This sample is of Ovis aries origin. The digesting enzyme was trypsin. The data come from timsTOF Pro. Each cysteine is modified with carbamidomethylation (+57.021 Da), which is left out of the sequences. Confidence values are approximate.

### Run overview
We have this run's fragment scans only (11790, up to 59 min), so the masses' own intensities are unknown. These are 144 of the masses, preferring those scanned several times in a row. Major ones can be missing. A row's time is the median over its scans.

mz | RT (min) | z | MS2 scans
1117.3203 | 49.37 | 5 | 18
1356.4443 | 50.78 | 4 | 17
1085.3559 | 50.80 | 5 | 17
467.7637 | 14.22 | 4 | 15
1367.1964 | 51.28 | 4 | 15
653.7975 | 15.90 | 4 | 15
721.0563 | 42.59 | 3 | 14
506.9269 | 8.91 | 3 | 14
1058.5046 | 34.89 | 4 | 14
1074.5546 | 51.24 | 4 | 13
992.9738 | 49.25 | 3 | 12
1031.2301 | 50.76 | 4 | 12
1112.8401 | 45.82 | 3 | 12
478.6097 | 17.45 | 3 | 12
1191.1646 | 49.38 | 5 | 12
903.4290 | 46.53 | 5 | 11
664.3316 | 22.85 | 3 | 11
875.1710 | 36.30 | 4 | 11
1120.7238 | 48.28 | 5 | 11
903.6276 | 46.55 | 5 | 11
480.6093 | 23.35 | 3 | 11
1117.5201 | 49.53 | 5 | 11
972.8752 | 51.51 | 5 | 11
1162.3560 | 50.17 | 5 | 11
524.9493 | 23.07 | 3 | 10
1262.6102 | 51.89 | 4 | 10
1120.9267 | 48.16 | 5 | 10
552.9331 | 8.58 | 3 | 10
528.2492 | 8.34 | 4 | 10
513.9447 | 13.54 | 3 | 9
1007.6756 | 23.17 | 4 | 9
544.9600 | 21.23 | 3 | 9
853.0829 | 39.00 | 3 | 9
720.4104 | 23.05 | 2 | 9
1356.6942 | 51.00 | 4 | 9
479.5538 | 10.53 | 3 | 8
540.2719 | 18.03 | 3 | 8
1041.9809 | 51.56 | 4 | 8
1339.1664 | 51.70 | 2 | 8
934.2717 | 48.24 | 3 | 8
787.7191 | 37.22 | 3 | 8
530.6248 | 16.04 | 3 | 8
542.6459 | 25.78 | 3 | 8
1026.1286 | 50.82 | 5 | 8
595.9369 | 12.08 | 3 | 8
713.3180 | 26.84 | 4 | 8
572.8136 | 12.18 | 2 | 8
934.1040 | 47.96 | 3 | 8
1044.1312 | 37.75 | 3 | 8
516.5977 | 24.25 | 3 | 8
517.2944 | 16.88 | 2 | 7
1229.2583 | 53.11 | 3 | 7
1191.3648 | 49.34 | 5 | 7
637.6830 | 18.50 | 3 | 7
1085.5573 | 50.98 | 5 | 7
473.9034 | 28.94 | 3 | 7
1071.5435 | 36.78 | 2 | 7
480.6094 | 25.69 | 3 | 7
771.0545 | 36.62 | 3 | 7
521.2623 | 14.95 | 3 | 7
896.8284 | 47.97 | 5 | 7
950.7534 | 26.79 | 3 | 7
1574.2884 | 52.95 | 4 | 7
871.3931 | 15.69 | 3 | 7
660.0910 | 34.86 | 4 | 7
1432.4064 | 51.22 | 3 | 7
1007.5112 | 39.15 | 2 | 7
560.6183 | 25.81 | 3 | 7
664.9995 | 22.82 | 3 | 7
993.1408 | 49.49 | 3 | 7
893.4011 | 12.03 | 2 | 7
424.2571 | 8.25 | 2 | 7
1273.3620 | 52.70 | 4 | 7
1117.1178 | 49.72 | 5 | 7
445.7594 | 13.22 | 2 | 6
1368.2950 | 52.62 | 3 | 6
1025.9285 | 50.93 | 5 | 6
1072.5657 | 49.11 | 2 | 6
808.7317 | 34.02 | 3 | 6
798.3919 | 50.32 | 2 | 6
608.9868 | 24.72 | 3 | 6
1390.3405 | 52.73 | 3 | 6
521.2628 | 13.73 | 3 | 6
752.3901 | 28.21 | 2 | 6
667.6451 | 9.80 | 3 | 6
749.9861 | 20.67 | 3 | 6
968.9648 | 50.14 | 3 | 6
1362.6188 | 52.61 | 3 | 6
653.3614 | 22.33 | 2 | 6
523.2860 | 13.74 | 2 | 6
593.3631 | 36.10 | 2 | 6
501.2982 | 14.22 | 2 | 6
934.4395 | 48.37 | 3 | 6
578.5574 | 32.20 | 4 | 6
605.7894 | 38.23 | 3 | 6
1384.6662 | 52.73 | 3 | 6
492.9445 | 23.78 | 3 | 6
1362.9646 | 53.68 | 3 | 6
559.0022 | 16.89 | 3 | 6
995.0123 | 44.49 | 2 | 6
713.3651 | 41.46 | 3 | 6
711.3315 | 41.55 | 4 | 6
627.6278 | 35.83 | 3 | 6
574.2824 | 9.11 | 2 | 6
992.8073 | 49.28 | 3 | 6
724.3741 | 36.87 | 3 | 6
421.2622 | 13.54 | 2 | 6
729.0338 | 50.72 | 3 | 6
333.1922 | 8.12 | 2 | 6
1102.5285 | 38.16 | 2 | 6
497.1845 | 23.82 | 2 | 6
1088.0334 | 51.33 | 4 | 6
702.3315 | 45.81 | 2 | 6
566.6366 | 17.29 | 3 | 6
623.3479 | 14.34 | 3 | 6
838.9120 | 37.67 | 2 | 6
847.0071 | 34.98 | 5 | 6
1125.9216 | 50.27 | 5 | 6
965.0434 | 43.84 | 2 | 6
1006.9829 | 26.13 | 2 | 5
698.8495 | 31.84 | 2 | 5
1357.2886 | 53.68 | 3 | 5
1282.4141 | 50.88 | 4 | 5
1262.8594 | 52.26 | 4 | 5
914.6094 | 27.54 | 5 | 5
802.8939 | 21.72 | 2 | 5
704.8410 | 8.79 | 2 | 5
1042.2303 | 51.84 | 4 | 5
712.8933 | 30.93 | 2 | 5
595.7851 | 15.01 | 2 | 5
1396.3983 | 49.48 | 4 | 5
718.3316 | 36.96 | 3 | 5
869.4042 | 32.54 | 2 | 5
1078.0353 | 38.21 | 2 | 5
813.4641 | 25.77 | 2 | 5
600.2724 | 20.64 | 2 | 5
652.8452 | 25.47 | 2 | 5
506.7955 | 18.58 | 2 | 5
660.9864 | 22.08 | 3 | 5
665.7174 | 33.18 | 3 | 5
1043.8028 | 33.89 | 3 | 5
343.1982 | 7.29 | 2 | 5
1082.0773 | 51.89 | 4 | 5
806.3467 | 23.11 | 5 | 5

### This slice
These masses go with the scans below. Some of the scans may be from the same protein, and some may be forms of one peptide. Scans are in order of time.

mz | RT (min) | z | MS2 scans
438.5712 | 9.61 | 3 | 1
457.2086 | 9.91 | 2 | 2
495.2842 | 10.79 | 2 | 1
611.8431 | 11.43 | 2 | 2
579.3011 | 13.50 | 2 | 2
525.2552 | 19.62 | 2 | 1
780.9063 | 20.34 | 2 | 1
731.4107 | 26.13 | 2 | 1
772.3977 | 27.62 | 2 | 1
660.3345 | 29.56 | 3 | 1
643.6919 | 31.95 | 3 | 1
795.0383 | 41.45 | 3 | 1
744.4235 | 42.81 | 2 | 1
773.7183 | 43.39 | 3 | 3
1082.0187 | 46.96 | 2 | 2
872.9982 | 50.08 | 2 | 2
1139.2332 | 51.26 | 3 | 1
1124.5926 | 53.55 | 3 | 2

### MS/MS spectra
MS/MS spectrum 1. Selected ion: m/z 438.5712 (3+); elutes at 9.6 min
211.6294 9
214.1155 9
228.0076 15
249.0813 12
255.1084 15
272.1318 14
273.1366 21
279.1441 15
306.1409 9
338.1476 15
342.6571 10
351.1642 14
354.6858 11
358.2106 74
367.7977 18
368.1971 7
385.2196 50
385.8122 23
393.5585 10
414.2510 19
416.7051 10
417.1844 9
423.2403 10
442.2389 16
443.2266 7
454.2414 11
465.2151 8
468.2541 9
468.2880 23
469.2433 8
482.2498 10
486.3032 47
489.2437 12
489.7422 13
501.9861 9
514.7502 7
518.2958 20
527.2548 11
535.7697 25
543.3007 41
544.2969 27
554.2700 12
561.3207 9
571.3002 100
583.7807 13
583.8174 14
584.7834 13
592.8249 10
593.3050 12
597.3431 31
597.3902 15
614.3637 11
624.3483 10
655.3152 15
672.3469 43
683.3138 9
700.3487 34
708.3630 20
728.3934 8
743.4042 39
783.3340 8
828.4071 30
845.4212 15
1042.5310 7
Fragment matches: 358.2106 -> y4+, 486.3032 -> y5+ +K, 614.3637 -> y6+ +Q, 743.4042 -> y7+ +E, 272.1318 -> b2+ +RD, 385.2196 -> b3+ +L, 571.3002 -> b4+ +W, 700.3487 -> b5+ +E, 828.4071 -> b6+ +Q, 535.7697 -> b9++ +KGG, 597.3431 -> y6-NH3+, 255.1084 -> b2-NH3+, 368.1971 -> b3-NH3+, 554.2700 -> b4-NH3+, 683.3138 -> b5-NH3+, 527.2548 -> b9-NH3++, 543.3007 -> a4+, 672.3469 -> a5+, 443.2266 -> int(EQKG)
Shortlist:
  RDLWEQKGGPK - 99%
Protein: Uncharacterized protein (LSP1, A0AC11EFC6)

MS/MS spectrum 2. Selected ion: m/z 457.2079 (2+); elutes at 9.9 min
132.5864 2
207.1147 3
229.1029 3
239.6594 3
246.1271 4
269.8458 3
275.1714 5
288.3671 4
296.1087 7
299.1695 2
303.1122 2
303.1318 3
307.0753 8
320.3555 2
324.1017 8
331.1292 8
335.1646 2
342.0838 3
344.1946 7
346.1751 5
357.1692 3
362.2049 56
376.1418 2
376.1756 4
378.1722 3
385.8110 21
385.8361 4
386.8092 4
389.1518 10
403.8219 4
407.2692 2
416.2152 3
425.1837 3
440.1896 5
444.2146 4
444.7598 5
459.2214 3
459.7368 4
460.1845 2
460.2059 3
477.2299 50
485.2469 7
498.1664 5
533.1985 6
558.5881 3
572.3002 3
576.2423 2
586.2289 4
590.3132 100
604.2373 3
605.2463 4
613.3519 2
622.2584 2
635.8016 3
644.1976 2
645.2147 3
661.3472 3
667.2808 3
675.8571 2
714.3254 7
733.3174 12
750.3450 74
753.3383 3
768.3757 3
Fragment matches: 275.1714 -> y3+ +GAK, 362.2049 -> y4+ +S, 477.2299 -> y5+ +D, 590.3132 -> y6+ +L, 750.3450 -> y7+ +C, 324.1017 -> b2+ +YC, 344.1946 -> y4-H2O+, 459.2214 -> y5-H2O+, 460.2059 -> y5-NH3+, 572.3002 -> y6-H2O+, 733.3174 -> y7-NH3+, 296.1087 -> a2+, 389.1518 -> int(CLD)
Shortlist:
  YCLDSGAK - 99%
Protein: Phosphoglycerate kinase (PGK1, B7TJ13)

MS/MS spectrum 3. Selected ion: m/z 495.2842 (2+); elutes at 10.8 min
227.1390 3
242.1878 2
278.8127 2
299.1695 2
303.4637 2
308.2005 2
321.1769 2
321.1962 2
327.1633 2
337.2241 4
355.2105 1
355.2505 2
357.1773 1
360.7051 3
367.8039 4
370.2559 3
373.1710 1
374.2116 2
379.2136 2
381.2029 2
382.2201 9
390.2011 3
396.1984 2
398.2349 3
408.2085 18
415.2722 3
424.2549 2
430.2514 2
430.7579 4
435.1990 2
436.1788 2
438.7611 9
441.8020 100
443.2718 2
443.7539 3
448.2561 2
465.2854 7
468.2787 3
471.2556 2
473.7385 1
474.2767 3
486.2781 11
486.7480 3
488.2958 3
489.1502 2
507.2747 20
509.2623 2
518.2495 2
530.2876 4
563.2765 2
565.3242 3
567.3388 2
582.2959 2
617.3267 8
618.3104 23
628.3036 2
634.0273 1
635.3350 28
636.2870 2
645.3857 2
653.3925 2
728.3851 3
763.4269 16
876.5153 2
Fragment matches: 321.1769 -> y3+ +SSK, 408.2085 -> y4+ +S, 507.2747 -> y5+ +V, 635.3350 -> y6+ +Q, 763.4269 -> y7+ +K, 382.2201 -> y7++, 876.5153 -> y8+ +L, 438.7611 -> y8++, 227.1390 -> b2+ +[Acetyl]-AL, 390.2011 -> y4-H2O+, 617.3267 -> y6-H2O+, 618.3104 -> y6-NH3+, 430.2514 -> y8-NH3++, 337.2241 -> b3-H2O+, 465.2854 -> b4-H2O+, 486.2781 -> parent-H2O++, 242.1878 -> int(LK)
Shortlist:
  [Acetyl]-ALKQVSSSK - 99%
Protein: Esterase D (ESD, A0AC11CV93)

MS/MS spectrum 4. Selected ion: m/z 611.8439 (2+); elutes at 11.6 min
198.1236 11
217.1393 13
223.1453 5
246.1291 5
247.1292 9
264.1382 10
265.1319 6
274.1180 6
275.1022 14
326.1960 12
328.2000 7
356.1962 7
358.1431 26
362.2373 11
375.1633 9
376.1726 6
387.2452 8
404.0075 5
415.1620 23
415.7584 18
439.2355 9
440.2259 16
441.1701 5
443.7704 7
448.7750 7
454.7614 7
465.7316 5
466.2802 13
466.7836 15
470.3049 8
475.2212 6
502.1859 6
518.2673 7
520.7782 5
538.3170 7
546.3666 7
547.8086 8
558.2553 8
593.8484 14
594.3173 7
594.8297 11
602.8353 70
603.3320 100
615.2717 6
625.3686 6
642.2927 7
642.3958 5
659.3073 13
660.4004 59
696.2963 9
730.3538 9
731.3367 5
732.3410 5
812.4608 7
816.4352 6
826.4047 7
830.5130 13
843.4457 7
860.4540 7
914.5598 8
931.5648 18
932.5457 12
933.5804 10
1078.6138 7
Fragment matches: 362.2373 -> y3+ +SKK, 546.3666 -> y5+ +AI, 660.4004 -> y6+ +N, 387.2452 -> y7++ +I, 830.5130 -> y8+ +G, 415.7584 -> y8++, 931.5648 -> y9+ +T, 466.2802 -> y9++, 547.8086 -> y10++ +Y, 642.3958 -> y6-H2O+, 274.1180 -> b2-H2O+, 275.1022 -> b2-NH3+, 375.1633 -> b3-H2O+, 659.3073 -> b6-H2O+, 730.3538 -> b7-H2O+, 731.3367 -> b7-NH3+, 843.4457 -> b8-H2O+, 264.1382 -> a2+, 602.8353 -> parent-H2O++, 603.3320 -> parent-NH3++, 466.7836 -> y9++ 13C
Shortlist:
  QYTGINAISKK - 99%
Protein: Uncharacterized protein (JEQ12_009660, A0A6P3YG29)

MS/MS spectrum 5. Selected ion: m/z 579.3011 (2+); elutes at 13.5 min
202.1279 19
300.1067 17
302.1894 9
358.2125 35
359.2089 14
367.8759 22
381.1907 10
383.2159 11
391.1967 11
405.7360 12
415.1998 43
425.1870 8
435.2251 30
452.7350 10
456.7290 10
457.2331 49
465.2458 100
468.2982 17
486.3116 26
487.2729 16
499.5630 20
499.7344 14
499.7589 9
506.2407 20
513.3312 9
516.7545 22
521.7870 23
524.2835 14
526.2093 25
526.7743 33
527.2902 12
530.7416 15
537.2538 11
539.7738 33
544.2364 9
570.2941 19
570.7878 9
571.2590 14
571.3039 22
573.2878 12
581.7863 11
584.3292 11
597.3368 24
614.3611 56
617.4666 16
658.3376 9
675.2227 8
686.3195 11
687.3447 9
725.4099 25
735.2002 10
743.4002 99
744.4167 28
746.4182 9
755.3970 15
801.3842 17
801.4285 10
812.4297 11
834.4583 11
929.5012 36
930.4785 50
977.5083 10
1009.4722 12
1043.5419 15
Compared with scan 1, the neutral mass is about 156.10 Da lighter. The peaks in common include scan 1's y4+, y5+, y6+ and y7+. Moved by the same mass: scan 1's b4+ to 415.1998 (b3+ here), b5+ to 544.2364 (b4+ here).
Fragment matches: 358.2125 -> y4+, 486.3116 -> y5+ +K, 614.3611 -> y6+ +Q, 743.4002 -> y7+ +E, 929.5012 -> y8+ +W, 465.2458 -> y8++, 521.7870 -> y9++ +L, 415.1998 -> b3+ +DLW, 544.2364 -> b4+ +E, 506.2407 -> b9++, 597.3368 -> y6-NH3+, 456.7290 -> y8-NH3++, 570.2941 -> parent-H2O++, 570.7878 -> parent-NH3++
Shortlist:
  DLWEQKGGPK - 99%
Protein: Uncharacterized protein (LSP1, A0AC11EFC6)

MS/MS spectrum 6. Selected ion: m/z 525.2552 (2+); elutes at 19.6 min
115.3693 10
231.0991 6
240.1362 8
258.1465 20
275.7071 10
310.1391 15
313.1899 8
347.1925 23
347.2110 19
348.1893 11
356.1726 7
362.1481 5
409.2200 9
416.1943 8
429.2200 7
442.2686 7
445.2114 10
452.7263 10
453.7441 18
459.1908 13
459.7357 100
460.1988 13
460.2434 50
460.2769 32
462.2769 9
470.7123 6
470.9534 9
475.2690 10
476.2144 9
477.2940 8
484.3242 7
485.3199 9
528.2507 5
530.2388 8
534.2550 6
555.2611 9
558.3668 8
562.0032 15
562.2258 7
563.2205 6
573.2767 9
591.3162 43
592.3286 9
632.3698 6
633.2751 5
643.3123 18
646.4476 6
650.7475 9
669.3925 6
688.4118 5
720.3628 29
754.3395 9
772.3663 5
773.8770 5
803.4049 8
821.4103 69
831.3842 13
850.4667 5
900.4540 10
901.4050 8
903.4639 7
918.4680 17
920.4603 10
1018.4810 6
Fragment matches: 347.1925 -> y3+ +AEK, 460.2769 -> y4+ +L, 591.3162 -> y5+ +M, 720.3628 -> y6+ +E, 821.4103 -> y7+ +T, 918.4680 -> y8+ +P, 459.7357 -> y8++, 459.1908 -> b4+, 258.1465 -> y2-H2O+, 442.2686 -> y4-H2O+, 803.4049 -> y7-H2O+, 900.4540 -> y8-H2O+, 231.0991 -> int(TE), 445.2114 -> int(EMLA), 643.3123 -> int(PTEMLA)
Shortlist:
  MPTEMLAEK - 99%
Protein: Uncharacterized protein (LOC114117878, A0AC11CA48)

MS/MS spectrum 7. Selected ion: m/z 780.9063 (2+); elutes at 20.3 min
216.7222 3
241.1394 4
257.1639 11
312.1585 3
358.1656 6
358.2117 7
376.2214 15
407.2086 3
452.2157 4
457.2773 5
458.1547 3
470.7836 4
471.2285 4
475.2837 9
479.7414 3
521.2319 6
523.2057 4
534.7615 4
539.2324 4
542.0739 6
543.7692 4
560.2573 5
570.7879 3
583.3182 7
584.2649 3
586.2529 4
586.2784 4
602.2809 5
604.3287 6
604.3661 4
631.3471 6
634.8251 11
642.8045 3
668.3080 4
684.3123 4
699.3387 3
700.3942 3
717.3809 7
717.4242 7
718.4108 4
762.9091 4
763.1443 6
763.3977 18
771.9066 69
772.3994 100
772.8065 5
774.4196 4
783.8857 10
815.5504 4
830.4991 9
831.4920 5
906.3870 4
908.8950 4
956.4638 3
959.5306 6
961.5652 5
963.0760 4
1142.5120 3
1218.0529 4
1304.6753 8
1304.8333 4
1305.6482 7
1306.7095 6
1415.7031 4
Fragment matches: 376.2214 -> y3+ +TQK, 475.2837 -> y4+ +V, 604.3287 -> y5+ +E, 717.4242 -> y6+ +L, 830.4991 -> y7+ +L, 959.5306 -> y8+ +E, 1304.6753 -> y11+ +TED, 257.1639 -> b2+ +QK, 358.2117 -> b3+ +T, 602.2809 -> b5+ +ED, 543.7692 -> b9++, 457.2773 -> y4-H2O+, 700.3942 -> y6-NH3+, 1415.7031 -> y12-NH3+, 584.2649 -> b5-H2O+, 534.7615 -> b9-H2O++, 634.8251 -> b11-H2O++, 699.3387 -> b12-NH3++, 771.9066 -> parent-H2O++, 772.3994 -> parent-NH3++, 358.1656 -> int(DEL)
Shortlist:
  QKTEDELLEVTQK - 99%
Protein: Uncharacterized protein (LOC114117878, A0AC11CA48)

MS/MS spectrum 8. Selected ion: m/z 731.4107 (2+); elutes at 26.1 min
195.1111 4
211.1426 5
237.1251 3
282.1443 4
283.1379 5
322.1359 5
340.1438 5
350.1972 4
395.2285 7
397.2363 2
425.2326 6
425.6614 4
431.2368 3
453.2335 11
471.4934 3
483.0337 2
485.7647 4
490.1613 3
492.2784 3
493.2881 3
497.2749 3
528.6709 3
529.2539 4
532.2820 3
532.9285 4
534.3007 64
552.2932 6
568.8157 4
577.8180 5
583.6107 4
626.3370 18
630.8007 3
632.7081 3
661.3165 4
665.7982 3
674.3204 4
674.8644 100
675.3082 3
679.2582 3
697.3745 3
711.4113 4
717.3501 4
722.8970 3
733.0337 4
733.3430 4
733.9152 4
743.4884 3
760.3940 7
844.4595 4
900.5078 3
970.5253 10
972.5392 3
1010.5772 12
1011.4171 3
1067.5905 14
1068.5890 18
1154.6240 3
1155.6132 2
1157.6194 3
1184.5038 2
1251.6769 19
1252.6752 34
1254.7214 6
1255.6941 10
Fragment matches: 431.2368 -> y4+, 532.2820 -> y5+ +T, 661.3165 -> y6+ +E, 760.3940 -> y7+ +V, 970.5253 -> y9+ +PI, 485.7647 -> y9++, 1067.5905 -> y10+ +P, 534.3007 -> y10++, 1154.6240 -> y11+ +S, 577.8180 -> y11++, 1251.6769 -> y12+ +P, 626.3370 -> y12++, 674.8644 -> y13++ +P, 211.1426 -> b2+ +LP, 395.2285 -> b4+ +PS, 492.2784 -> b5+ +P, 568.8157 -> y11-H2O++, 722.8970 -> parent-NH3++, 195.1111 -> int(PP), 282.1443 -> int(PPS), 1068.5890 -> y10+ 13C
Shortlist:
  LPPSPPIVETAQGR - 99%
Protein: Uncharacterized protein (LOC114117878, A0AC11CA48)

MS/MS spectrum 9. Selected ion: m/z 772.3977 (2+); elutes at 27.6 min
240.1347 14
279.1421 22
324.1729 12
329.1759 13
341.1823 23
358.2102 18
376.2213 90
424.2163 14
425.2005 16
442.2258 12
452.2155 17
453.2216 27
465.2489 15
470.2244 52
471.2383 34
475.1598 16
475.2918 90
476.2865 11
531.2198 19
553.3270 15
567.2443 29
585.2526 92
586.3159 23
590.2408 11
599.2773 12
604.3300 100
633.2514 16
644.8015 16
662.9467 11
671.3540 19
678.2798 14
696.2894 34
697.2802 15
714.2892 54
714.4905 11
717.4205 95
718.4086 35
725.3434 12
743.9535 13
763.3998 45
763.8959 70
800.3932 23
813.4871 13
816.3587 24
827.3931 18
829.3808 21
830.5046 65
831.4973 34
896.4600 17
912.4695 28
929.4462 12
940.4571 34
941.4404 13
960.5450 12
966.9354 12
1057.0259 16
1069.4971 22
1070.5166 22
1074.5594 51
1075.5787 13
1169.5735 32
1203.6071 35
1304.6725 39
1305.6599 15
Relative to scan 7, this peptide measures about 17.02 Da lighter. Shared peaks include scan 7's y3+, y4+, y5+, y6+, y7+ and y11+. Moved by the same mass: scan 7's b5+ to 585.2526.
Fragment matches: 376.2213 -> y3+ +TQK, 475.2918 -> y4+ +V, 604.3300 -> y5+ +E, 717.4205 -> y6+ +L, 830.5046 -> y7+ +L, 1074.5594 -> y9+ +DE, 1203.6071 -> y10+ +E, 1304.6725 -> y11+ +T, 240.1347 -> b2+ +[Gln->pyro-Glu]-QK, 341.1823 -> b3+ +T, 470.2244 -> b4+ +E, 585.2526 -> b5+ +D, 714.2892 -> b6+ +E, 827.3931 -> b7+ +L, 940.4571 -> b8+ +L, 1069.4971 -> b9+ +E, 358.2102 -> y3-H2O+, 586.3159 -> y5-H2O+, 813.4871 -> y7-NH3+, 452.2155 -> b4-H2O+, 567.2443 -> b5-H2O+, 696.2894 -> b6-H2O+, 697.2802 -> b6-NH3+, 912.4695 -> a8+, 763.3998 -> parent-H2O++, 763.8959 -> parent-NH3++
Shortlist:
  [Gln->pyro-Glu]-QKTEDELLEVTQK - 99%
Protein: Uncharacterized protein (LOC114117878, A0AC11CA48)

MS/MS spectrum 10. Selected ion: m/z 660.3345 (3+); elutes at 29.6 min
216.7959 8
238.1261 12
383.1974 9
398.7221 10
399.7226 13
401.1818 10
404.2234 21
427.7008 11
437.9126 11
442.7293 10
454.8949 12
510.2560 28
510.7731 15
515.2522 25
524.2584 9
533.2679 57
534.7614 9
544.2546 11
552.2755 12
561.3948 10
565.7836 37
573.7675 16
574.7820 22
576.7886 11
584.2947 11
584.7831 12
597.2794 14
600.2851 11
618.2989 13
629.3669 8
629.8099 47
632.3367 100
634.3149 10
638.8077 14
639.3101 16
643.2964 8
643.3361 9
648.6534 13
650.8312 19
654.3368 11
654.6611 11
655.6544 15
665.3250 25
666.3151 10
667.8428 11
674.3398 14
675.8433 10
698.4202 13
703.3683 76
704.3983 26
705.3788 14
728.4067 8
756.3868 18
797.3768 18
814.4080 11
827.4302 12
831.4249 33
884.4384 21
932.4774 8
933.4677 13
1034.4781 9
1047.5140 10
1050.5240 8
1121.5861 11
Fragment matches: 404.2234 -> y4+, 533.2679 -> y5+ +E, 632.3367 -> y6+ +V, 703.3683 -> y7+ +A, 831.4249 -> y8+ +Q, 932.4774 -> y9+ +T, 584.2947 -> y15+++, 933.4677 -> y16++ +D, 756.3868 -> b6+, 884.4384 -> b7+ +Q, 442.7293 -> b7++, 1047.5140 -> b8+ +Y, 524.2584 -> b8++, 574.7820 -> b9++ +T, 638.8077 -> b10++ +Q, 674.3398 -> b11++ +A, 515.2522 -> y5-H2O+, 814.4080 -> y8-NH3+, 565.7836 -> b9-H2O++, 629.8099 -> b10-H2O++, 665.3250 -> b11-H2O++, 654.3368 -> parent-H2O+++, 654.6611 -> parent-NH3+++, 639.3101 -> b10++ 13C
Shortlist:
  IDERLEQYTQAVETAGR - 99%
Protein: Uncharacterized protein (LSP1, A0AC11EFC6)

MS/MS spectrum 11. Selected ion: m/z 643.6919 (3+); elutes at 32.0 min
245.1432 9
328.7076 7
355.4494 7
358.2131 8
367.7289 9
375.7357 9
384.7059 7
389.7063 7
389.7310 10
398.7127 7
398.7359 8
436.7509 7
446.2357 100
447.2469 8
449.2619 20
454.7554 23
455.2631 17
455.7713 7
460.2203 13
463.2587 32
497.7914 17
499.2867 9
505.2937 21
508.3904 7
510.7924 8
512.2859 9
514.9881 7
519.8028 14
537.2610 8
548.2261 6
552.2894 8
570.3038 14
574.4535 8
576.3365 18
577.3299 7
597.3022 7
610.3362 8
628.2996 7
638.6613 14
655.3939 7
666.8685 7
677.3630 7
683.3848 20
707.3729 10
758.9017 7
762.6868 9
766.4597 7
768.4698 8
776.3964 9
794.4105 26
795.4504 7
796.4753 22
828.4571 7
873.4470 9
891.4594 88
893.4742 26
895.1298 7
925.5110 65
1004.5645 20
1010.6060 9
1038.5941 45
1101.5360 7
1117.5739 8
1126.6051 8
Fragment matches: 505.2937 -> y5+, 576.3365 -> y6+ +A, 707.3729 -> y7+ +M, 794.4105 -> y8+ +S, 891.4594 -> y9+ +P, 446.2357 -> y9++, 683.3848 -> b6+, 796.4753 -> b7+ +I, 398.7359 -> b7++, 925.5110 -> b8+ +E, 463.2587 -> b8++, 1038.5941 -> b9+ +L, 519.8028 -> b9++, 677.3630 -> b12++ +PSM, 776.3964 -> y8-H2O+, 873.4470 -> y9-H2O+, 389.7310 -> b7-H2O++, 510.7924 -> b9-H2O++, 655.3939 -> a6+, 768.4698 -> a7+, 1010.6060 -> a9+
Shortlist:
  LTRQPSIELPSMAVASTK - 90%
Protein: Uncharacterized protein (LSP1, A0AC11EFC6)

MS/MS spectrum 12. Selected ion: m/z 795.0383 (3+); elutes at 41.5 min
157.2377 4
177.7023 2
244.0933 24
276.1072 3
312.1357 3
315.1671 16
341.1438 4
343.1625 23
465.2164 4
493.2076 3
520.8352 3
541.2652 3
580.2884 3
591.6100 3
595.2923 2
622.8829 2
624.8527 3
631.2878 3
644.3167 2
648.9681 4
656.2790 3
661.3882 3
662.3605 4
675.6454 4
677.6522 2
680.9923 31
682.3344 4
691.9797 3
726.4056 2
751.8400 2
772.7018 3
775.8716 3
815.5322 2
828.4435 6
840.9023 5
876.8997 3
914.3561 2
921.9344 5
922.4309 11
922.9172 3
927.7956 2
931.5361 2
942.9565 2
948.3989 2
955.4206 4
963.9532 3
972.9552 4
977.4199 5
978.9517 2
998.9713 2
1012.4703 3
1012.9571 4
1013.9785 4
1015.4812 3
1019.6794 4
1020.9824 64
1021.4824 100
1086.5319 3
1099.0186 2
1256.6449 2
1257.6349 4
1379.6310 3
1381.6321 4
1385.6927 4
Fragment matches: 662.3605 -> y6+, 1256.6449 -> y10+, 1385.6927 -> y11+ +E, 921.9344 -> y14++ +YMY, 1020.9824 -> y16++ +PT, 1099.0186 -> y18++ +GV, 244.0933 -> b3+ +DAG, 343.1625 -> b4+ +V, 541.2652 -> b6+ +PT, 963.9532 -> y15-NH3++, 1012.4703 -> y16-NH3++, 315.1671 -> a4+, 656.2790 -> int(PTYMY), 1021.4824 -> y16++ 13C
Shortlist:
  DAGVPTYMYEFQYRPSFSPK - 90%
Protein: Uncharacterized protein (LOC114117878, A0AC11CA48)

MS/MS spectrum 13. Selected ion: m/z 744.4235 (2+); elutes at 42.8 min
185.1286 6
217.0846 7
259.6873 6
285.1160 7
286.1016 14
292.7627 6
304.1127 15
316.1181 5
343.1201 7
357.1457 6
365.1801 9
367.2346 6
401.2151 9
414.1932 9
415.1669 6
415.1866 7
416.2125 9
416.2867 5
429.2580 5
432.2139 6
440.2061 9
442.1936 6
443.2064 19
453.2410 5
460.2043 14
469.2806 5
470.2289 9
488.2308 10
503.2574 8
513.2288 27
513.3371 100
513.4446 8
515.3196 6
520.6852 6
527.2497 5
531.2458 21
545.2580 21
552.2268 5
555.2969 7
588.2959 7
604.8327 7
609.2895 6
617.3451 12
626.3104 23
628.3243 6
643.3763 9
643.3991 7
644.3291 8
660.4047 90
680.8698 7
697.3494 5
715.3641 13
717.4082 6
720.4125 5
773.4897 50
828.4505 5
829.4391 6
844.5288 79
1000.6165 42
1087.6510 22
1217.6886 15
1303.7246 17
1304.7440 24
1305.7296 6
Fragment matches: 416.2867 -> y4+, 513.3371 -> y5+ +P, 660.4047 -> y6+ +F, 773.4897 -> y7+ +I, 844.5288 -> y8+ +A, 1000.6165 -> y10+ +GV, 1087.6510 -> y11+ +S, 1303.7246 -> y13+ +SE, 185.1286 -> b2+ +AI, 488.2308 -> b5+ +SES, 545.2580 -> b6+ +G, 644.3291 -> b7+ +V, 715.3641 -> b8+ +A, 828.4505 -> b9+ +I, 643.3763 -> y6-NH3+, 470.2289 -> b5-H2O+, 527.2497 -> b6-H2O+, 626.3104 -> b7-H2O+, 697.3494 -> b8-H2O+, 286.1016 -> int(SES-H2O), 304.1127 -> int(SES), 367.2346 -> int(PGLV)
Shortlist:
  AISESGVAIFPGLVK - 99%
Protein: Uncharacterized protein (LOC114117878, A0AC11CA48)

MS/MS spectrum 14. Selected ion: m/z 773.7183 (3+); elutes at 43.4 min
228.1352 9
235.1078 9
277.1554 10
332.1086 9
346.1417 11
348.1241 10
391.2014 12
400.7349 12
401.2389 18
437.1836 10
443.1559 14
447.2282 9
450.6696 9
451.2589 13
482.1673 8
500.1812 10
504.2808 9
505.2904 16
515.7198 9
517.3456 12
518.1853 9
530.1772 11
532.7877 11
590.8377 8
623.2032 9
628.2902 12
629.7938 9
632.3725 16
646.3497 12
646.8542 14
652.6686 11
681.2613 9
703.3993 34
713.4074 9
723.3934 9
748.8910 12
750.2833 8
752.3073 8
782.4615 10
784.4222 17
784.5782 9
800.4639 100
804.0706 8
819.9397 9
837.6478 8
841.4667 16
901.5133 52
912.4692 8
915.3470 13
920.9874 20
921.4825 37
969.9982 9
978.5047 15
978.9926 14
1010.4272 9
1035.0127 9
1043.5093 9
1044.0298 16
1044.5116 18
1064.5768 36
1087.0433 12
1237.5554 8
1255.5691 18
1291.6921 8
Fragment matches: 517.3456 -> y4+, 632.3725 -> y5+ +D, 703.3993 -> y6+ +A, 800.4639 -> y7+ +P, 400.7349 -> y7++, 901.5133 -> y8+ +T, 451.2589 -> y8++, 1064.5768 -> y9+ +Y, 532.7877 -> y9++, 1291.6921 -> y11+ +NI, 646.3497 -> y11++, 784.4222 -> y13++ +YL, 920.9874 -> y15++ +CL, 978.5047 -> y16++ +D, 652.6686 -> y16+++, 235.1078 -> b2+ +FS, 915.3470 -> b7+, 1255.5691 -> b10+ +LNI, 782.4615 -> y7-H2O+, 912.4692 -> y15-NH3++, 969.9982 -> y16-NH3++, 346.1417 -> b3-H2O+, 1010.4272 -> b8-H2O+, 1237.5554 -> b10-H2O+, 228.1352 -> int(LN), 277.1554 -> int(LY), 332.1086 -> int(SED), 437.1836 -> int(CLY), 504.2808 -> int(LYLN), 646.8542 -> y11++ 13C, 921.4825 -> y15++ 13C
Shortlist:
  FSEDCLYLNIYTPADLTKR - 99%
Protein: Uncharacterized protein (LOC114117878, A0AC11CA48)

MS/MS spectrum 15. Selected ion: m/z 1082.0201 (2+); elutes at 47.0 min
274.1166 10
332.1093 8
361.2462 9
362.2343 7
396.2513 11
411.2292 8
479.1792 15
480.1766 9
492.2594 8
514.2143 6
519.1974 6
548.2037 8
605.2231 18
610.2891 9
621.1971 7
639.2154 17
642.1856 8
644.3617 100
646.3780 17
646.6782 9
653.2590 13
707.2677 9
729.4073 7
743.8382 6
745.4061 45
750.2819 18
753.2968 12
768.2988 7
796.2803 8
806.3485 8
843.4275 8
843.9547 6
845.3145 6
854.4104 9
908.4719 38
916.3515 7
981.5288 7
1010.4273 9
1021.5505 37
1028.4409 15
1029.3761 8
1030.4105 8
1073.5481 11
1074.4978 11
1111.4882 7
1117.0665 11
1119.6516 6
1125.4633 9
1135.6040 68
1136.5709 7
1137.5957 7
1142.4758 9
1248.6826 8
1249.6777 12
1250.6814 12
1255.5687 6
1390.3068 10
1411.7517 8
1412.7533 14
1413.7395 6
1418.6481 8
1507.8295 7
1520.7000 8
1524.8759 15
Against scan 14, the neutral mass is about 156.11 Da lighter. The peaks in common include scan 14's b10+. Shifted by that mass: that scan's y4+ to 361.2462 (y3+ here), y7+ to 644.3617 (y6+ here), y8+ to 745.4061 (y7+ here), y9+ to 908.4719 (y8+ here), y11+ to 1135.6040 (y10+ here).
Fragment matches: 361.2462 -> y3+ +LTK, 644.3617 -> y6+ +PAD, 745.4061 -> y7+ +T, 908.4719 -> y8+ +Y, 1021.5505 -> y9+ +I, 1135.6040 -> y10+ +N, 1248.6826 -> y11+ +L, 1411.7517 -> y12+ +Y, 479.1792 -> b4+, 639.2154 -> b5+ +C, 1028.4409 -> b8+ +LYL, 1142.4758 -> b9+ +N, 1255.5687 -> b10+ +I, 1418.6481 -> b11+ +Y, 1507.8295 -> y13-NH3+, 621.1971 -> b5-H2O+, 1010.4273 -> b8-H2O+, 1125.4633 -> b9-NH3+, 332.1093 -> int(SED)
Shortlist:
  FSEDCLYLNIYTPADLTK - 99%
Protein: Uncharacterized protein (LOC114117878, A0AC11CA48)

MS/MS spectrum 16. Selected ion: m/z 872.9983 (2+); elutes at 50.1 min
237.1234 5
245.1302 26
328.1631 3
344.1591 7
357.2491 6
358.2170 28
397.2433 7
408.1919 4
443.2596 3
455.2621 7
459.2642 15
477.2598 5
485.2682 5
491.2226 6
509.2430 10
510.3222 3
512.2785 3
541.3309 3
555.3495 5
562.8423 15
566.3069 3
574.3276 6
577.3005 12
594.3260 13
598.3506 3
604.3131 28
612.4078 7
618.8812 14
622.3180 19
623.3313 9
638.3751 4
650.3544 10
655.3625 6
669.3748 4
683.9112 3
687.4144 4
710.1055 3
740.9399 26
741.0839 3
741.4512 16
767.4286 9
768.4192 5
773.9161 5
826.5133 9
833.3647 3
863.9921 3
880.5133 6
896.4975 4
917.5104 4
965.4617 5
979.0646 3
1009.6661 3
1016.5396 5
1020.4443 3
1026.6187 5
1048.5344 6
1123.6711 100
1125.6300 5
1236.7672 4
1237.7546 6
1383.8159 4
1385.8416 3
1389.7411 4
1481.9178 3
Fragment matches: 357.2491 -> y3+ +LPK, 612.4078 -> y6+ +GVV, 826.5133 -> y8+ +VD, 1026.6187 -> y10+ +TV, 1123.6711 -> y11+ +P, 1236.7672 -> y12+ +L, 618.8812 -> y12++, 1383.8159 -> y13+ +F, 740.9399 -> y14++ +P, 509.2430 -> b4+, 622.3180 -> b5+ +L, 683.9112 -> y13-NH3++, 344.1591 -> b3-H2O+, 491.2226 -> b4-H2O+, 604.3131 -> b5-H2O+, 237.1234 -> a2+, 594.3260 -> a5+, 863.9921 -> parent-H2O++, 245.1302 -> int(PF), 397.2433 -> int(PTVV), 408.1919 -> int(YPF), 455.2621 -> int(PFLP)
Shortlist:
  TYPFLPTVVDGVVLPK - 99%
Protein: Uncharacterized protein (LOC114117878, A0AC11CA48)

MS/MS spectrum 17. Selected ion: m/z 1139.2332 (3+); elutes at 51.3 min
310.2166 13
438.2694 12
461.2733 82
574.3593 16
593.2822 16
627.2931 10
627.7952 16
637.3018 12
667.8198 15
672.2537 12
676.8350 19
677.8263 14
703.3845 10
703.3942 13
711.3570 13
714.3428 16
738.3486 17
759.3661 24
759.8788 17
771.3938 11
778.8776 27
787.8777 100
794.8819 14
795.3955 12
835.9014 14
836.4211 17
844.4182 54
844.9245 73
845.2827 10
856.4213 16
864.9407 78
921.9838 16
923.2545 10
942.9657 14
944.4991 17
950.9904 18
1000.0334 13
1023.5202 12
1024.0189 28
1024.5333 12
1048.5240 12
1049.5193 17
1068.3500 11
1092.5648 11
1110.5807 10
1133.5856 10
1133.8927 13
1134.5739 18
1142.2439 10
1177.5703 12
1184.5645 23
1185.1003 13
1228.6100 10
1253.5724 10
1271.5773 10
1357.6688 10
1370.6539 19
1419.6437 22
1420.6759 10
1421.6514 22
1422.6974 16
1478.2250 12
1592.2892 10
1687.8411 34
Fragment matches: 461.2733 -> y4+, 574.3593 -> y5+ +I, 703.3942 -> y6+ +E, 1048.5240 -> y9+ +SEE, 1419.6437 -> y13+, 864.9407 -> y16++ +PVL, 1023.5202 -> y19++ +FGI, 1184.5645 -> b11+, 1271.5773 -> b12+ +S, 1370.6539 -> b13+ +V, 759.3661 -> b14++ +F, 787.8777 -> b15++ +G, 1687.8411 -> b16+ +I, 844.4182 -> b16++, 1421.6514 -> b27++, 1478.2250 -> b28++ +I, 637.3018 -> y12-H2O++, 856.4213 -> y16-NH3++, 1253.5724 -> b12-H2O+, 627.2931 -> b12-H2O++, 676.8350 -> b13-H2O++, 778.8776 -> b15-H2O++, 438.2694 -> int(PVLQ), 844.9245 -> b16++ 13C, 1024.0189 -> y19++ 13C
Shortlist:
  TVIGDHGDEIFSVFGIPVLQDGASEEEINLSK - 90%
Protein: Uncharacterized protein (LOC114117878, A0AC11CA48)

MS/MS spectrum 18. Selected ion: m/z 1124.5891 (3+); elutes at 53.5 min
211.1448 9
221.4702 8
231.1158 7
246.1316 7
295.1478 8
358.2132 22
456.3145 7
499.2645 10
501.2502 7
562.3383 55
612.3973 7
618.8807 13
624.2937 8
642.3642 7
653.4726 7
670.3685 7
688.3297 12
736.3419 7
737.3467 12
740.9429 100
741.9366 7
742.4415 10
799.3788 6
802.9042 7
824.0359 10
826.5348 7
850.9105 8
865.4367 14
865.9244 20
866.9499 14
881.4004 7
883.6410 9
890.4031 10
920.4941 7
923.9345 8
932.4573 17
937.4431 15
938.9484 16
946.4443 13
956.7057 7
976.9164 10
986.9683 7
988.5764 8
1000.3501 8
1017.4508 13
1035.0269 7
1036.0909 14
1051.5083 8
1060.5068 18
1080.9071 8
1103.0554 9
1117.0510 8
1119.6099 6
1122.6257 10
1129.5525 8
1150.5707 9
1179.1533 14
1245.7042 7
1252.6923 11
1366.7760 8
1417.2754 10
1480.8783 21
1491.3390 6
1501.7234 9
Compared with scan 16, the neutral mass is about 1626.76 Da heavier. Recurring here: scan 16's y6+, y12++ and y14++.
Fragment matches: 456.3145 -> y4+, 612.3973 -> y6+ +GV, 562.3383 -> y11++, 618.8807 -> y12++ +L, 1480.8783 -> y14+ +PF, 740.9429 -> y14++, 1036.0909 -> y19++, 1080.9071 -> y29+++, 1129.5525 -> b9+, 946.4443 -> b16++, 1366.7760 -> y13-NH3+, 736.3419 -> b6-H2O+, 937.4431 -> b16-H2O++, 358.2132 -> int(PFL)
Shortlist:
  MNFFTLDFLGDPTKTYPFLPTVVDGVVLPK - 60%
  other - 40%
Protein: Uncharacterized protein (LOC114117878, A0AC11CA48), if the peptide is right

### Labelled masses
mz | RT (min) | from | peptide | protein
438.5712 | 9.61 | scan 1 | RDLWEQKGGPK | LSP1
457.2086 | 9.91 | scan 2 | YCLDSGAK | PGK1
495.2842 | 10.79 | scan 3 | [Acetyl]-ALKQVSSSK | ESD
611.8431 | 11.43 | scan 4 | QYTGINAISKK | Uncharacterized protein (A0A6P3YG29)
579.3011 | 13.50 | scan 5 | DLWEQKGGPK | LSP1
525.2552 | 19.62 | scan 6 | MPTEMLAEK | Uncharacterized protein (A0AC11CA48)
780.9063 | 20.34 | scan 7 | QKTEDELLEVTQK | Uncharacterized protein (A0AC11CA48)
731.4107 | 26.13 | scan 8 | LPPSPPIVETAQGR | Uncharacterized protein (A0AC11CA48)
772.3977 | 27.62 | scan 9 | [Gln->pyro-Glu]-QKTEDELLEVTQK | Uncharacterized protein (A0AC11CA48)
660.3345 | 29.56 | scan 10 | IDERLEQYTQAVETAGR | LSP1
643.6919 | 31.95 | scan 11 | LTRQPSIELPSMAVASTK | LSP1
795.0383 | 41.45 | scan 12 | DAGVPTYMYEFQYRPSFSPK | Uncharacterized protein (A0AC11CA48)
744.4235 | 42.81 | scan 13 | AISESGVAIFPGLVK | Uncharacterized protein (A0AC11CA48)
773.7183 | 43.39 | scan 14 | FSEDCLYLNIYTPADLTKR | Uncharacterized protein (A0AC11CA48)
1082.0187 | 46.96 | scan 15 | FSEDCLYLNIYTPADLTK | Uncharacterized protein (A0AC11CA48)
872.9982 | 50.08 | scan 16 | TYPFLPTVVDGVVLPK | Uncharacterized protein (A0AC11CA48)
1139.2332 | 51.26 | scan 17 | TVIGDHGDEIFSVFGIPVLQDGASEEEINLSK | Uncharacterized protein (A0AC11CA48)
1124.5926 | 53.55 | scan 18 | MNFFTLDFLGDPTKTYPFLPTVVDGVVLPK (uncertain) | Uncharacterized protein (A0AC11CA48), if the peptide is right

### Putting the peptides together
- Scans 1, 5, 10 and 11: 4 peptides of Uncharacterized protein (LSP1, A0AC11EFC6). These scans cover residues 345-361, 365-382 and 412-422 of its 457 residues.
- Scans 6, 7, 8, 9, 12, 13, 14, 15, 16 and 17: 9 peptides of Uncharacterized protein (LOC114117878, A0AC11CA48). These scans cover residues 19-32, 112-130, 243-257, 287-299, 314-338, 437-456 and 461-492 of its 565 residues. Scan 18 may belong here too.